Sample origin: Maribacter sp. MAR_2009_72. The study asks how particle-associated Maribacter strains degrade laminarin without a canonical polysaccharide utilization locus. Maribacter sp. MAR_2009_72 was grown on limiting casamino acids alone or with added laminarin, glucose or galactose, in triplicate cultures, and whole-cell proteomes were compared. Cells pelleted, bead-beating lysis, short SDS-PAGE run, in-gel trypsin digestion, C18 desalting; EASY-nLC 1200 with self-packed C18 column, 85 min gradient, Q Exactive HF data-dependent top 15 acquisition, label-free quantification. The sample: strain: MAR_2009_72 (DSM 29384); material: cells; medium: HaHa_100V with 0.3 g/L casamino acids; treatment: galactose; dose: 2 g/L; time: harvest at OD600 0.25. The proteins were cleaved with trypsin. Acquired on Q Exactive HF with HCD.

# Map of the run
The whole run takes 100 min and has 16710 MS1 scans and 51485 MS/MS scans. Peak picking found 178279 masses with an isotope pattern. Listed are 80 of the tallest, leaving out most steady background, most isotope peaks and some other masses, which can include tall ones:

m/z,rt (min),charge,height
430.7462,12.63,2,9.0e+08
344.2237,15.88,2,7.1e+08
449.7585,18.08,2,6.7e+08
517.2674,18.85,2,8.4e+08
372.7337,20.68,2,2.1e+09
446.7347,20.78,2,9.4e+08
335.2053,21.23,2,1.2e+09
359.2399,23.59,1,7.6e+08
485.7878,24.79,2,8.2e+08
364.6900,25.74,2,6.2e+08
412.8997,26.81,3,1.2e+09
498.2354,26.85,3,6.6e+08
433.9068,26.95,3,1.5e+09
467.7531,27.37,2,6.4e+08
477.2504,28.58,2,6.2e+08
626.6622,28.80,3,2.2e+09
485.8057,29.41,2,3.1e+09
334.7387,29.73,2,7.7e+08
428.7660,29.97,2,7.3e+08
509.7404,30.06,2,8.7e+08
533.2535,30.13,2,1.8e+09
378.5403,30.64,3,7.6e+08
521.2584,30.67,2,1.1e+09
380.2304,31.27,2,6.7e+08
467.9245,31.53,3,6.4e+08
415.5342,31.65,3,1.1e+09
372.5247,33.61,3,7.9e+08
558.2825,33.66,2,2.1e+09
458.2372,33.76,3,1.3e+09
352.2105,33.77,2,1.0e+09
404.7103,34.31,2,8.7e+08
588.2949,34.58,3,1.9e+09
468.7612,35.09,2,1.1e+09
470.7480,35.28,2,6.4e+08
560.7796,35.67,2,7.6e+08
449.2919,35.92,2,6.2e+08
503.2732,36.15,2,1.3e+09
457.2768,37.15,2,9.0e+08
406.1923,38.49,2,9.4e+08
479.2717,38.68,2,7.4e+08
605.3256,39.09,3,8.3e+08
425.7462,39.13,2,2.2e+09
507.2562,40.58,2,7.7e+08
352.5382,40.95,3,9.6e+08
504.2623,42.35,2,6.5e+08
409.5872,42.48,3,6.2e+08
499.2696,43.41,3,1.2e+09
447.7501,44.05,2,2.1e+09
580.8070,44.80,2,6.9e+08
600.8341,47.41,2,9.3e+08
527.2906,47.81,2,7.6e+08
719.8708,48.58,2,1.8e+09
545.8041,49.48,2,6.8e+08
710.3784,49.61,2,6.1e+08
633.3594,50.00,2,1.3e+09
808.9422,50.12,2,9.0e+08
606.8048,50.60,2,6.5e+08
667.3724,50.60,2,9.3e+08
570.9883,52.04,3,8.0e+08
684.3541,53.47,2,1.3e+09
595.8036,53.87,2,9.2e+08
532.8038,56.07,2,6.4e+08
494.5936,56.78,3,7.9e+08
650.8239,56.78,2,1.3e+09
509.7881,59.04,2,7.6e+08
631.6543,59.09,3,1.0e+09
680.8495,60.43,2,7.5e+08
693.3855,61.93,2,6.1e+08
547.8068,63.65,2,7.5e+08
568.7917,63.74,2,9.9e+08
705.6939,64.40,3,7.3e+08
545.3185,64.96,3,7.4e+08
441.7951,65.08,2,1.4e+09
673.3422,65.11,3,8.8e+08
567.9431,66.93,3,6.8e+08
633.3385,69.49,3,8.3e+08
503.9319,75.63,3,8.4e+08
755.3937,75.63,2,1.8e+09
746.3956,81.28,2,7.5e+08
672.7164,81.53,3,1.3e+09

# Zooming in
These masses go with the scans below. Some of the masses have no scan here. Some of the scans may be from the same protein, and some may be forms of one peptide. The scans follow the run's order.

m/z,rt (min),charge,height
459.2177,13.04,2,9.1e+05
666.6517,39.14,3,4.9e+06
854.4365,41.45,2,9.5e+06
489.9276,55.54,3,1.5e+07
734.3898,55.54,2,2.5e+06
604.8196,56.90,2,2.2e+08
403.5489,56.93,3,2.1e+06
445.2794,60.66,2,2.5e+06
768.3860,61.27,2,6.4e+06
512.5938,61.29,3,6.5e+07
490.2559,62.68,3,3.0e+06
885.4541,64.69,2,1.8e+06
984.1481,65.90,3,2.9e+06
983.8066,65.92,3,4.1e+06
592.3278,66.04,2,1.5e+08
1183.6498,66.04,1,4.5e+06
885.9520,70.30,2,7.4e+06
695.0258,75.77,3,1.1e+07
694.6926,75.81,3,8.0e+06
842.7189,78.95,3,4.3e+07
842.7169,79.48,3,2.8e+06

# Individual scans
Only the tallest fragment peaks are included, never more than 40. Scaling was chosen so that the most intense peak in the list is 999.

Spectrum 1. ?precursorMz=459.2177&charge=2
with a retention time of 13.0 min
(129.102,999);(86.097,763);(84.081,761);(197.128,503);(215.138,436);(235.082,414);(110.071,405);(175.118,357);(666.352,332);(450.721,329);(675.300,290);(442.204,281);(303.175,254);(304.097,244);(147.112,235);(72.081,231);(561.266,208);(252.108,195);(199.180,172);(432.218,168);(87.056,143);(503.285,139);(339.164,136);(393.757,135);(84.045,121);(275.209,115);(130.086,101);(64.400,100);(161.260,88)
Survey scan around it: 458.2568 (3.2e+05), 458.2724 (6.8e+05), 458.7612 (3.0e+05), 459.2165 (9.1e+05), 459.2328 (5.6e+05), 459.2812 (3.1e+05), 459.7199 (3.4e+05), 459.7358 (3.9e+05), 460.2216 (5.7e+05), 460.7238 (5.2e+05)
Best candidate: ELNEEQR
Reliability: 95%
From: S-adenosylmethionine:tRNA ribosyltransferase-isomerase (queA, A0A1H4JHN1, Maribacter dokdonensis)
Peak labels:
84.05 Imm-E-H2O
86.10 Imm-L/I
87.06 Imm-N
175.12 y1
215.14 a2
303.18 y2
339.16 b3-H2O
432.22 y3
561.27 y4
675.30 y5

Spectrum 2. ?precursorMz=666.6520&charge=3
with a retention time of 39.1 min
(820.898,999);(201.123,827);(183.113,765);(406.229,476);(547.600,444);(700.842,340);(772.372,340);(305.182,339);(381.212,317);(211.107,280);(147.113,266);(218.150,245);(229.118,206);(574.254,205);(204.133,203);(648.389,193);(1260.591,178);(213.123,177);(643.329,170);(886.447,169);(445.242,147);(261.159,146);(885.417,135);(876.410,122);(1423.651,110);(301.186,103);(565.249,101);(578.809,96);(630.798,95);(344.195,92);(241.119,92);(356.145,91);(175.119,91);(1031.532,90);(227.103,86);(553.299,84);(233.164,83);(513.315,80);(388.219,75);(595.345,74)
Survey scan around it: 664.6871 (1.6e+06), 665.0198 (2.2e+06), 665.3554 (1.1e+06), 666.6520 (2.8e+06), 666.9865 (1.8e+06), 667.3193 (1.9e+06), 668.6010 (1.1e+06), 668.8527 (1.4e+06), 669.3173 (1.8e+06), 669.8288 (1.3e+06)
Best candidate: EVEPEDEQRYQTIYAK
Reliability: 90%
From: a variant or close relative of S-adenosylmethionine:tRNA ribosyltransferase-isomerase (queA, A0A1H4JHN1, Maribacter dokdonensis)
Peak labels:
147.11 y1
201.12 a2
211.11 b2-H2O
218.15 y2
227.10 int. EP
229.12 b2
356.15 int. EPE
381.21 y3
547.60 y13^3
595.35 y5
772.37 y12^2
820.90 y13^2
876.41 y14-H2O^2
885.42 y14^2

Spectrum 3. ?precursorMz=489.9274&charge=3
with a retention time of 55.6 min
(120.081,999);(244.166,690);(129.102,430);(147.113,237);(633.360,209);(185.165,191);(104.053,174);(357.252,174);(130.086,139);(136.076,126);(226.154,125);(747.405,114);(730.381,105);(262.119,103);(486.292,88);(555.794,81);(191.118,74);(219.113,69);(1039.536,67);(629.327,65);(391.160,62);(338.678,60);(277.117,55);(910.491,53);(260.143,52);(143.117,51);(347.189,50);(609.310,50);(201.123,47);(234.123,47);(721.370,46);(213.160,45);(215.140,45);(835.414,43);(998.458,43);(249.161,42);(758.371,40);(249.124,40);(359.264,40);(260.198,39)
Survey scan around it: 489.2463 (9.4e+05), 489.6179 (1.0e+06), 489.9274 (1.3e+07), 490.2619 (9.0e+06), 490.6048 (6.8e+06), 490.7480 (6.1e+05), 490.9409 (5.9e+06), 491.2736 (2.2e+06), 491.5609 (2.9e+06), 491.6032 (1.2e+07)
Best candidate: MKLSNFNFELPK
Reliability: 99%
From: S-adenosylmethionine:tRNA ribosyltransferase-isomerase (queA, A0A1H4JHN1, Maribacter dokdonensis)
Peak labels:
104.05 Imm-M
120.08 Imm-F
129.10 y1-H2O
130.09 y1-NH3
147.11 y1
201.12 int. LS
226.15 y2-H2O
234.12 int. NF-CO
244.17 y2
249.12 int. FE-CO
260.14 b2
262.12 int. NF
277.12 int. FE
357.25 y3
391.16 int. NFE
486.29 y4
633.36 y5
721.37 b6
730.38 y6-NH3
747.41 y6
835.41 b7

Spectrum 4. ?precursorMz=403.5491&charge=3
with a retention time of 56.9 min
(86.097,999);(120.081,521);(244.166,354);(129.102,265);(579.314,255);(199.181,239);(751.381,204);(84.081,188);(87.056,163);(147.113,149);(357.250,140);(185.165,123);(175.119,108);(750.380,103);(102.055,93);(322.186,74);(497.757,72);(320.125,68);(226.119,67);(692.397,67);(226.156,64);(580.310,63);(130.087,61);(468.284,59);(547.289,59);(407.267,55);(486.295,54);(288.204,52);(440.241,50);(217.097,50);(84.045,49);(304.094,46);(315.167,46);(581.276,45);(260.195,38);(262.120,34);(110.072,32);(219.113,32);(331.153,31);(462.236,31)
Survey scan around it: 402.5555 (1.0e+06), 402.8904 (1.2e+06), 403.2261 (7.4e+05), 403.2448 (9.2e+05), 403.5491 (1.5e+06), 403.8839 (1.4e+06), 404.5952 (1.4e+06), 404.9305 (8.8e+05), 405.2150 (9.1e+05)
Compared with scan 3, this peptide measures about 259.13 Da lighter. Shared peaks include scan 3's y1, y2, y3 and y4. Moved by the same mass: scan 3's b6 to 462.24 (b4 here).
Best candidate: LSNFNFELPK
Reliability: 98%
From: S-adenosylmethionine:tRNA ribosyltransferase-isomerase (queA, A0A1H4JHN1, Maribacter dokdonensis)
Peak labels:
84.05 Imm-E-H2O
84.08 Imm-K-NH3
86.10 Imm-L/I
87.06 Imm-N
102.06 Imm-E
120.08 Imm-F
129.10 y1-H2O
130.09 y1-NH3
147.11 y1
226.16 y2-H2O
244.17 y2
262.12 int. NF
315.17 b3
357.25 y3
462.24 b4
468.28 y4-H2O
486.30 y4

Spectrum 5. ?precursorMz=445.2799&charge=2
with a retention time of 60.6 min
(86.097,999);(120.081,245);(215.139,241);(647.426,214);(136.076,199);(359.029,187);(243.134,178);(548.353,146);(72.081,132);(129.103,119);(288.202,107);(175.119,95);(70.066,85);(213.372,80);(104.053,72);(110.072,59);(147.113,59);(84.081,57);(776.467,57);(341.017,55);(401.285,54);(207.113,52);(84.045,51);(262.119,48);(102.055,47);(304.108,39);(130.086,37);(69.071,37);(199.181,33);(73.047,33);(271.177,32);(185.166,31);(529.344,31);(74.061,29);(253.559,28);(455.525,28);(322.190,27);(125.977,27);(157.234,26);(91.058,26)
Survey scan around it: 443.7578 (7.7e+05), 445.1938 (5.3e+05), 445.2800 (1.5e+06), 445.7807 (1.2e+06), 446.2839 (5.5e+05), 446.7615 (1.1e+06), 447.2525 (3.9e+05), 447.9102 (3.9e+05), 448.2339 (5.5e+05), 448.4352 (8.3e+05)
Best candidate: IEVFLLR
Reliability: 99%
From: S-adenosylmethionine:tRNA ribosyltransferase-isomerase (queA, A0A1H4JHN1, Maribacter dokdonensis)
Peak labels:
72.08 Imm-V
84.05 Imm-E-H2O
86.10 Imm-L/I
102.06 Imm-E
120.08 Imm-F
175.12 y1
215.14 a2
243.13 b2
271.18 y2-NH3
288.20 y2
401.29 y3
548.35 y4
647.43 y5
776.47 y6

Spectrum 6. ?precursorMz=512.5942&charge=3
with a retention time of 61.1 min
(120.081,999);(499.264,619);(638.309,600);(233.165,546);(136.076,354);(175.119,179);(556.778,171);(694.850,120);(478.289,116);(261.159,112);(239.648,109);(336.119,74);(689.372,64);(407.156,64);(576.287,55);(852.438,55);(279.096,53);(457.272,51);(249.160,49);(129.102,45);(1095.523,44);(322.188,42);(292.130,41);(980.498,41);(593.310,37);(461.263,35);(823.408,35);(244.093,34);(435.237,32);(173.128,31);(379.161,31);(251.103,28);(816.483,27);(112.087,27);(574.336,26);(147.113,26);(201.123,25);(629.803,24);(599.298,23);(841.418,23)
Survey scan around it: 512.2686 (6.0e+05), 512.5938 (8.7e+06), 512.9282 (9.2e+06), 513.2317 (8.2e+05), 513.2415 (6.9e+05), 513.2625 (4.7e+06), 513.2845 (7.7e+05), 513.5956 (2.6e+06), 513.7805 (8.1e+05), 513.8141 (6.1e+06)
Best candidate: FLYDGAYLDFRR
Reliability: 99%
From: S-adenosylmethionine:tRNA ribosyltransferase-isomerase (queA, A0A1H4JHN1, Maribacter dokdonensis)
Peak labels:
112.09 Imm-R-NH3
120.08 Imm-F
136.08 Imm-Y
175.12 y1
233.17 a2
239.65 y3^2
244.09 int. DGA
251.10 int. YD-CO
261.16 b2
279.10 int. YD
292.13 int. GAY
336.12 int. YDG
407.16 int. YDGA
435.24 y6^2
461.26 y3-NH3
478.29 y3
499.26 y8^2
556.78 y9^2
576.29 y4-NH3
593.31 y4
638.31 y10^2
689.37 y5-NH3
694.85 y11^2
852.44 y6-NH3
980.50 y8-NH3
1095.52 y9-NH3

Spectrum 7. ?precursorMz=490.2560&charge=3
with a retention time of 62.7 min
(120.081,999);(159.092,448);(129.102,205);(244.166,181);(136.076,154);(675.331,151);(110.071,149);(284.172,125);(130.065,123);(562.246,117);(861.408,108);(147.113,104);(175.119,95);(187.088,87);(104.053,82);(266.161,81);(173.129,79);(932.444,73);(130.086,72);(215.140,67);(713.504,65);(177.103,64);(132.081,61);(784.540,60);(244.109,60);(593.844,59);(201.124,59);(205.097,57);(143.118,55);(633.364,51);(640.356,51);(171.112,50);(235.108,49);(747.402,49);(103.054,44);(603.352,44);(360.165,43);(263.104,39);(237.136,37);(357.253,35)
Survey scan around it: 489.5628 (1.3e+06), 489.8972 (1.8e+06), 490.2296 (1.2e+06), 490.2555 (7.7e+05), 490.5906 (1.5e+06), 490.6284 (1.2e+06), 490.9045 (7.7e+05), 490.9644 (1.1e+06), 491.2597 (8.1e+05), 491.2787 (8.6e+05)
Compared with scan 3, this peptide measures about 0.99 Da heavier. The peaks in common include that scan's y1, y2, y3, y5 and y6.
Best candidate: MKLSN[Deamidated]FNFELPK
Reliability: 65%
Other possibilities: anything else (35%)
From: S-adenosylmethionine:tRNA ribosyltransferase-isomerase (queA, A0A1H4JHN1, Maribacter dokdonensis), if the peptide is right
Peak labels:
104.05 Imm-M
120.08 Imm-F
129.10 y1-H2O
130.09 y1-NH3
147.11 y1
244.17 y2
357.25 y3
633.36 y5
747.40 y6

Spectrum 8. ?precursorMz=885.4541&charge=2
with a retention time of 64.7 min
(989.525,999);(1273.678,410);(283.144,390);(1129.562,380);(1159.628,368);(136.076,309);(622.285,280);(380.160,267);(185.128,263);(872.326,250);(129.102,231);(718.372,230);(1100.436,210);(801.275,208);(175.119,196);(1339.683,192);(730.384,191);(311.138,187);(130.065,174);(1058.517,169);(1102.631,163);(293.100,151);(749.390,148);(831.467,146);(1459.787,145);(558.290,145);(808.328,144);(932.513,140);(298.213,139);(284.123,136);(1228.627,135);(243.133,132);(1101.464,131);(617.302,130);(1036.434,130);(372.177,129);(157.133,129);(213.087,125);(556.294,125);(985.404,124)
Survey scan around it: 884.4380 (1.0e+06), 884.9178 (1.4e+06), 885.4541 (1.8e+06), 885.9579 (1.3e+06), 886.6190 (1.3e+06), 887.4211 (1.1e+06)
Best candidate: FYSVNGIGTIAEITER
Reliability: 99%
Peak labels:
136.08 Imm-Y
157.13 int. IA-CO
175.12 y1
185.13 int. IA
243.13 int. EI
283.14 a2
311.14 b2
380.16 b3-H2O
718.37 y6
730.38 y14^2
831.47 y7
932.51 y8
989.53 y9
1102.63 y10
1159.63 y11
1273.68 y12
1459.79 y14

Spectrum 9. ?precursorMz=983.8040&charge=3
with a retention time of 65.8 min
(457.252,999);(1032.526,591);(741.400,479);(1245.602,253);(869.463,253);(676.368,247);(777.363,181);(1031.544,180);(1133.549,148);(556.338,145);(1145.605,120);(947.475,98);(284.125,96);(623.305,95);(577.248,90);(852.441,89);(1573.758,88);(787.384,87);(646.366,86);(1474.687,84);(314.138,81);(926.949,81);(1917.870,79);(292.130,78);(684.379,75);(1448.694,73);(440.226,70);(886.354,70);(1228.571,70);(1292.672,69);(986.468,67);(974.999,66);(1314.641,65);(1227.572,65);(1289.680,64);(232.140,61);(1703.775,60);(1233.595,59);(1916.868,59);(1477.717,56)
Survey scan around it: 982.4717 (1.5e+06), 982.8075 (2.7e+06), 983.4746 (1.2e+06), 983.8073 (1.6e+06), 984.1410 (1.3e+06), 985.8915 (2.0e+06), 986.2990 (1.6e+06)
Best candidate: IEDDKNITGFIVENDPSNGISLGDEEK isolated at M+1
Reliability: 70%
Other possibilities: IEDDKNITGFIVEN[Deamidated]DPSNGISLGDEEK (20%)
Peak labels for the leading candidate:
577.25 y5
623.31 y12^2
777.36 y7
947.48 y9
986.47 b9
1133.55 b10
1227.57 y12-H2O
1228.57 y12-NH3
1245.60 y12
1474.69 y14

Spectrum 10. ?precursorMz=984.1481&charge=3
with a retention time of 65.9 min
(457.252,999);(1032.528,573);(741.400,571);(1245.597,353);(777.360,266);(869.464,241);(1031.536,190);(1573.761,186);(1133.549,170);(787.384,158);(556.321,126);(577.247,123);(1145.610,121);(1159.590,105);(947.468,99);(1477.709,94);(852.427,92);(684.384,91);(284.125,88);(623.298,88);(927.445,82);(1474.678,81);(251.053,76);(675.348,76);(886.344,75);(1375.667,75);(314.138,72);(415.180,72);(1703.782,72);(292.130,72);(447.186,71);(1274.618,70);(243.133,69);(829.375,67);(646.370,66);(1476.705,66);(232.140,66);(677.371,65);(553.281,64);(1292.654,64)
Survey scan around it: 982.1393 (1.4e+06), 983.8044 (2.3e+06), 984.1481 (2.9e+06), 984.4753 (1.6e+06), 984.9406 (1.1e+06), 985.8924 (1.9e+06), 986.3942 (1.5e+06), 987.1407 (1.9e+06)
Best candidate: IEDDKNITGFIVENDPSNGISLGDEEK isolated at M+2
Reliability: 85%
Other possibilities: anything else (15%)
Peak labels:
243.13 b2
415.18 int. LGDE
577.25 y5
623.30 y12^2
777.36 y7
947.47 y9
1133.55 b10
1245.60 y12
1474.68 y14
1703.78 b15

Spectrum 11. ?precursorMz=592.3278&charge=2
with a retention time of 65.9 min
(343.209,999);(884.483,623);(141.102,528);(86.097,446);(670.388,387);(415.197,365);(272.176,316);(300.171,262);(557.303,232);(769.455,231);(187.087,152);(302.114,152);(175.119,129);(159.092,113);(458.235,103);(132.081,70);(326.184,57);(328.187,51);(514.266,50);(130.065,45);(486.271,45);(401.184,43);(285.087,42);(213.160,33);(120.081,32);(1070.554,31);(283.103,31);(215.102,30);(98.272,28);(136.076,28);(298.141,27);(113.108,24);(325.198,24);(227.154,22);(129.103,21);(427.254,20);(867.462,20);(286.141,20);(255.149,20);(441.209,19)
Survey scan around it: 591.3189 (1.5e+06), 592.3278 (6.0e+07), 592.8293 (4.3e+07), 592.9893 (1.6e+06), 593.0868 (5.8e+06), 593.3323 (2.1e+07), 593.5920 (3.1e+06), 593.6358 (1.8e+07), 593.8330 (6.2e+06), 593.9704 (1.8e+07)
Best candidate: LWDVLVDPAR
Reliability: 99%
From: S-adenosylmethionine:tRNA ribosyltransferase-isomerase (queA, A0A1H4JHN1, Maribacter dokdonensis)
Peak labels:
86.10 Imm-L/I
159.09 Imm-W
175.12 y1
213.16 int. VL
215.10 int. DV
272.18 a2
300.17 b2
302.11 int. WD
325.20 y3-H2O
326.18 y3-NH3
328.19 int. DVL
343.21 y3
401.18 int. WDV
415.20 b3
427.25 int. DVLV
441.21 y4-NH3
458.24 y4
486.27 a4
514.27 b4
557.30 y5
670.39 y6
769.46 y7
867.46 y8-NH3
884.48 y8
1070.55 y9

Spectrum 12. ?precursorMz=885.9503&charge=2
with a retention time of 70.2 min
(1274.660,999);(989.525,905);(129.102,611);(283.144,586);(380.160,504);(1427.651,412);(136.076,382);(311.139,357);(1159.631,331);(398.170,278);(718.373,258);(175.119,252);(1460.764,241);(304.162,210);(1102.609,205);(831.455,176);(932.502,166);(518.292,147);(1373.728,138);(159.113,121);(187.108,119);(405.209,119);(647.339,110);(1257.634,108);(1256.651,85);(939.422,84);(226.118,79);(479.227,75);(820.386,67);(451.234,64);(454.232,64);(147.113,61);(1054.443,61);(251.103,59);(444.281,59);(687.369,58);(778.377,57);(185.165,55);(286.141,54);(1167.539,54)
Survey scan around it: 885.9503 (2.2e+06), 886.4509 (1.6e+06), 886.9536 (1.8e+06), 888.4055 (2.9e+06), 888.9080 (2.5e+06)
Compared with scan 8, this peptide measures about 0.99 Da heavier. The peaks in common include scan 8's b2, y1, y6, y7, y8, y9, y10 and y11. Shifted by that mass: that scan's y12 to 1274.66, y14 to 1460.76.
Best candidate: FYSVN[Deamidated]GIGTIAEITER
Reliability: 99%
Peak labels:
136.08 Imm-Y
159.11 int. SV-CO
175.12 y1
187.11 int. SV
251.10 int. YS
283.14 a2
286.14 int. N[Deamidated]GI
304.16 y2
311.14 b2
380.16 b3-H2O
398.17 b3
405.21 y3
479.23 b4-H2O
518.29 y4
647.34 y5
687.37 y13^2
718.37 y6
831.46 y7
932.50 y8
989.53 y9
1102.61 y10
1159.63 y11
1256.65 y12-H2O
1257.63 y12-NH3
1274.66 y12
1373.73 y13
1460.76 y14

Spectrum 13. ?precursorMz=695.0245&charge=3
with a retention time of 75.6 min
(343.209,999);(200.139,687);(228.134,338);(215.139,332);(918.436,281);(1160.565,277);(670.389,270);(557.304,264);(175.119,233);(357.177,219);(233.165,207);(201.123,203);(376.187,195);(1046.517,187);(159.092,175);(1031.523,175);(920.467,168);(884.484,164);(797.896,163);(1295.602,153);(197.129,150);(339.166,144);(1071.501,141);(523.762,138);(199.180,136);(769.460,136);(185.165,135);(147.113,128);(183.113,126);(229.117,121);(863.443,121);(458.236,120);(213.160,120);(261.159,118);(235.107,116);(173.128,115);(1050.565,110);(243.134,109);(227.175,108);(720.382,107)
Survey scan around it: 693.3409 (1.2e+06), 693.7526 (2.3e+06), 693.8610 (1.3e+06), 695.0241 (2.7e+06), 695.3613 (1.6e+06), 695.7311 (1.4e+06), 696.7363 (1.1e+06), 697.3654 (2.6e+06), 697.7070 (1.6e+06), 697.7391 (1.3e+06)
Best candidate: ELNEEQRLWDVLVDPAR isolated at M+1
Reliability: 99%
From: S-adenosylmethionine:tRNA ribosyltransferase-isomerase (queA, A0A1H4JHN1, Maribacter dokdonensis)
Peak labels:
159.09 Imm-W
175.12 y1
185.17 int. VL-CO
200.14 int. LN-CO
213.16 int. VL
215.14 a2
228.13 int. LN
243.13 b2
339.17 b3-H2O
343.21 y3
357.18 b3
458.24 y4
557.30 y5
670.39 y6
769.46 y7
863.44 y14^2
884.48 y8
920.47 y15^2
1295.60 b10-H2O

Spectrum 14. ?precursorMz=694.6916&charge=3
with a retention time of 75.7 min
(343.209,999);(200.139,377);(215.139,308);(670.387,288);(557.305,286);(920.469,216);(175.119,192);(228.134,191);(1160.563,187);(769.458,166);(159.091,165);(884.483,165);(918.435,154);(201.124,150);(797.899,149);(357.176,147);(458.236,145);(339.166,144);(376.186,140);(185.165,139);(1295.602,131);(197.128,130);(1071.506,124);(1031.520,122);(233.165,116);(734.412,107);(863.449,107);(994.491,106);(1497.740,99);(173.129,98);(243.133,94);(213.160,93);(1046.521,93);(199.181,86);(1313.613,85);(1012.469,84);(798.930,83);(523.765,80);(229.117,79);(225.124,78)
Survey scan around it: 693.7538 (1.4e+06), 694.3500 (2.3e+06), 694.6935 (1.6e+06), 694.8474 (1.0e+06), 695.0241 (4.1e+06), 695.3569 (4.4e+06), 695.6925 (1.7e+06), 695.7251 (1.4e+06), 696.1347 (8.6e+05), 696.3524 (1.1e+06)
Relative to scan 11, this peptide measures about 898.41 Da heavier. The peaks in common include that scan's y1, y3, y4, y5, y6, y7 and y8. Moved by the same mass: that scan's b3 to 1313.61 (b10 here).
Best candidate: ELNEEQRLWDVLVDPAR
Reliability: 99%
From: S-adenosylmethionine:tRNA ribosyltransferase-isomerase (queA, A0A1H4JHN1, Maribacter dokdonensis)
Peak labels:
159.09 Imm-W
175.12 y1
185.17 int. VL-CO
200.14 int. LN-CO
213.16 int. VL
215.14 a2
225.12 b2-H2O
228.13 int. LN
243.13 b2
339.17 b3-H2O
343.21 y3
357.18 b3
458.24 y4
557.31 y5
670.39 y6
734.41 y12^2
769.46 y7
798.93 y13^2
863.45 y14^2
884.48 y8
920.47 y15^2
994.49 b8-H2O
1295.60 b10-H2O
1313.61 b10

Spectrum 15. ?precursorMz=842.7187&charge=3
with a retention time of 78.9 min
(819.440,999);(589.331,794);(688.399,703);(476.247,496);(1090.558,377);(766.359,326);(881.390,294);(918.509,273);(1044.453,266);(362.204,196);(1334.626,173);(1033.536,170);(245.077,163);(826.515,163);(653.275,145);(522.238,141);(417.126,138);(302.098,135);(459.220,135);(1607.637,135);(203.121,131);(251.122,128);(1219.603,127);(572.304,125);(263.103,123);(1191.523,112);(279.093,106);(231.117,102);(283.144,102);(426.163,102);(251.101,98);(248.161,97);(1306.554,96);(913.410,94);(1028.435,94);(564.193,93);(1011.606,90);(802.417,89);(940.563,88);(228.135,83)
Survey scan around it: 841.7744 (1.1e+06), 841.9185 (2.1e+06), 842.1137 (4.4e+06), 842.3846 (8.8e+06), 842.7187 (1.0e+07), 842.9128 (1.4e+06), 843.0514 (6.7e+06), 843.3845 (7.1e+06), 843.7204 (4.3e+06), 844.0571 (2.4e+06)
Best candidate: MFKDMIDYFDEGDVMVLNNTK isolated at M+1
Reliability: 99%
From: S-adenosylmethionine:tRNA ribosyltransferase-isomerase (queA, A0A1H4JHN1, Maribacter dokdonensis)
Peak labels:
203.12 int. VM-CO
228.14 int. LN
231.12 int. VM
245.08 int. DE
248.16 y2
251.12 a2
263.10 int. FD
302.10 int. DEG
362.20 y3
417.13 int. DEGD
459.22 y4-NH3
476.25 y4
522.24 b4
572.30 y5-NH3
589.33 y5
653.28 b5
688.40 y6
766.36 b6
802.42 y7-NH3
819.44 y7
881.39 b7
918.51 y8
1033.54 y9
1044.45 b8
1090.56 y10
1191.52 b9
1219.60 y11
1306.55 b10
1334.63 y12
1607.64 b13

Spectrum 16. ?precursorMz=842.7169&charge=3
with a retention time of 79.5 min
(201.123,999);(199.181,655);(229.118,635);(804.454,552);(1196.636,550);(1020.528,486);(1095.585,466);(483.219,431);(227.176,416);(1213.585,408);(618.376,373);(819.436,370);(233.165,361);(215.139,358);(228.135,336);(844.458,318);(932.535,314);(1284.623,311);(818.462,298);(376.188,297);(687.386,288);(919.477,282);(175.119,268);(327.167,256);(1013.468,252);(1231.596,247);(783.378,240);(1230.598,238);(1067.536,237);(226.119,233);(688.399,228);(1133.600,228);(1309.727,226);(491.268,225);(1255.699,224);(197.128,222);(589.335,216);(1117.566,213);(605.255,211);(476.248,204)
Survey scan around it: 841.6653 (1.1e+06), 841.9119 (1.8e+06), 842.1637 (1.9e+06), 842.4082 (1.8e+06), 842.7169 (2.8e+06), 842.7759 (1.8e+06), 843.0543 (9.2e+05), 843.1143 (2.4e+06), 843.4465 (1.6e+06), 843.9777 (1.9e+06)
Best candidate: MFKDMIDYFDEGDVMVLNNTK isolated at M+1
Reliability: 60%
Other possibilities: anything else (40%)
From: S-adenosylmethionine:tRNA ribosyltransferase-isomerase (queA, A0A1H4JHN1, Maribacter dokdonensis), if the peptide is right
Peak labels:
476.25 y4
589.34 y5
688.40 y6
819.44 y7

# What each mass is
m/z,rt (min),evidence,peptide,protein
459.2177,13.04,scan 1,ELNEEQR,queA
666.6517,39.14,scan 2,EVEPEDEQRYQTIYAK,a variant or close relative of queA
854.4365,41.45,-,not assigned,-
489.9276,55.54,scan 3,MKLSNFNFELPK,queA
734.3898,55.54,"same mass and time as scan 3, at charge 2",MKLSNFNFELPK,queA
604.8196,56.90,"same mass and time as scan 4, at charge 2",LSNFNFELPK,queA
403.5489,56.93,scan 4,LSNFNFELPK,queA
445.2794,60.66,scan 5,IEVFLLR,queA
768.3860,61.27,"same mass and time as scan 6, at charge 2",FLYDGAYLDFRR,queA
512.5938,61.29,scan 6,FLYDGAYLDFRR,queA
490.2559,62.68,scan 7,MKLSN[Deamidated]FNFELPK (uncertain),"queA, if the peptide is right"
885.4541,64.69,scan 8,FYSVNGIGTIAEITER,-
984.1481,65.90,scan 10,IEDDKNITGFIVENDPSNGISLGDEEK isolated at M+2,-
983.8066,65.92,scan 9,IEDDKNITGFIVENDPSNGISLGDEEK isolated at M+1 (uncertain),-
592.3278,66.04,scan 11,LWDVLVDPAR,queA
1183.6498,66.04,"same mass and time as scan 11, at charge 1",LWDVLVDPAR,queA
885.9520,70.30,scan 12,FYSVN[Deamidated]GIGTIAEITER,-
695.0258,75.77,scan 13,ELNEEQRLWDVLVDPAR isolated at M+1,queA
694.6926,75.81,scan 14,ELNEEQRLWDVLVDPAR,queA
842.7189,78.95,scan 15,MFKDMIDYFDEGDVMVLNNTK isolated at M+1,queA
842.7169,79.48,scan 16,MFKDMIDYFDEGDVMVLNNTK isolated at M+1 (uncertain),"queA, if the peptide is right"

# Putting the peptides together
- Scans 1, 2, 3, 4, 5, 6, 11, 13, 14 and 15: 9 peptides of S-adenosylmethionine:tRNA ribosyltransferase-isomerase (queA, A0A1H4JHN1, Maribacter dokdonensis) or of its close relatives. Scans 7 and 16 may belong here too.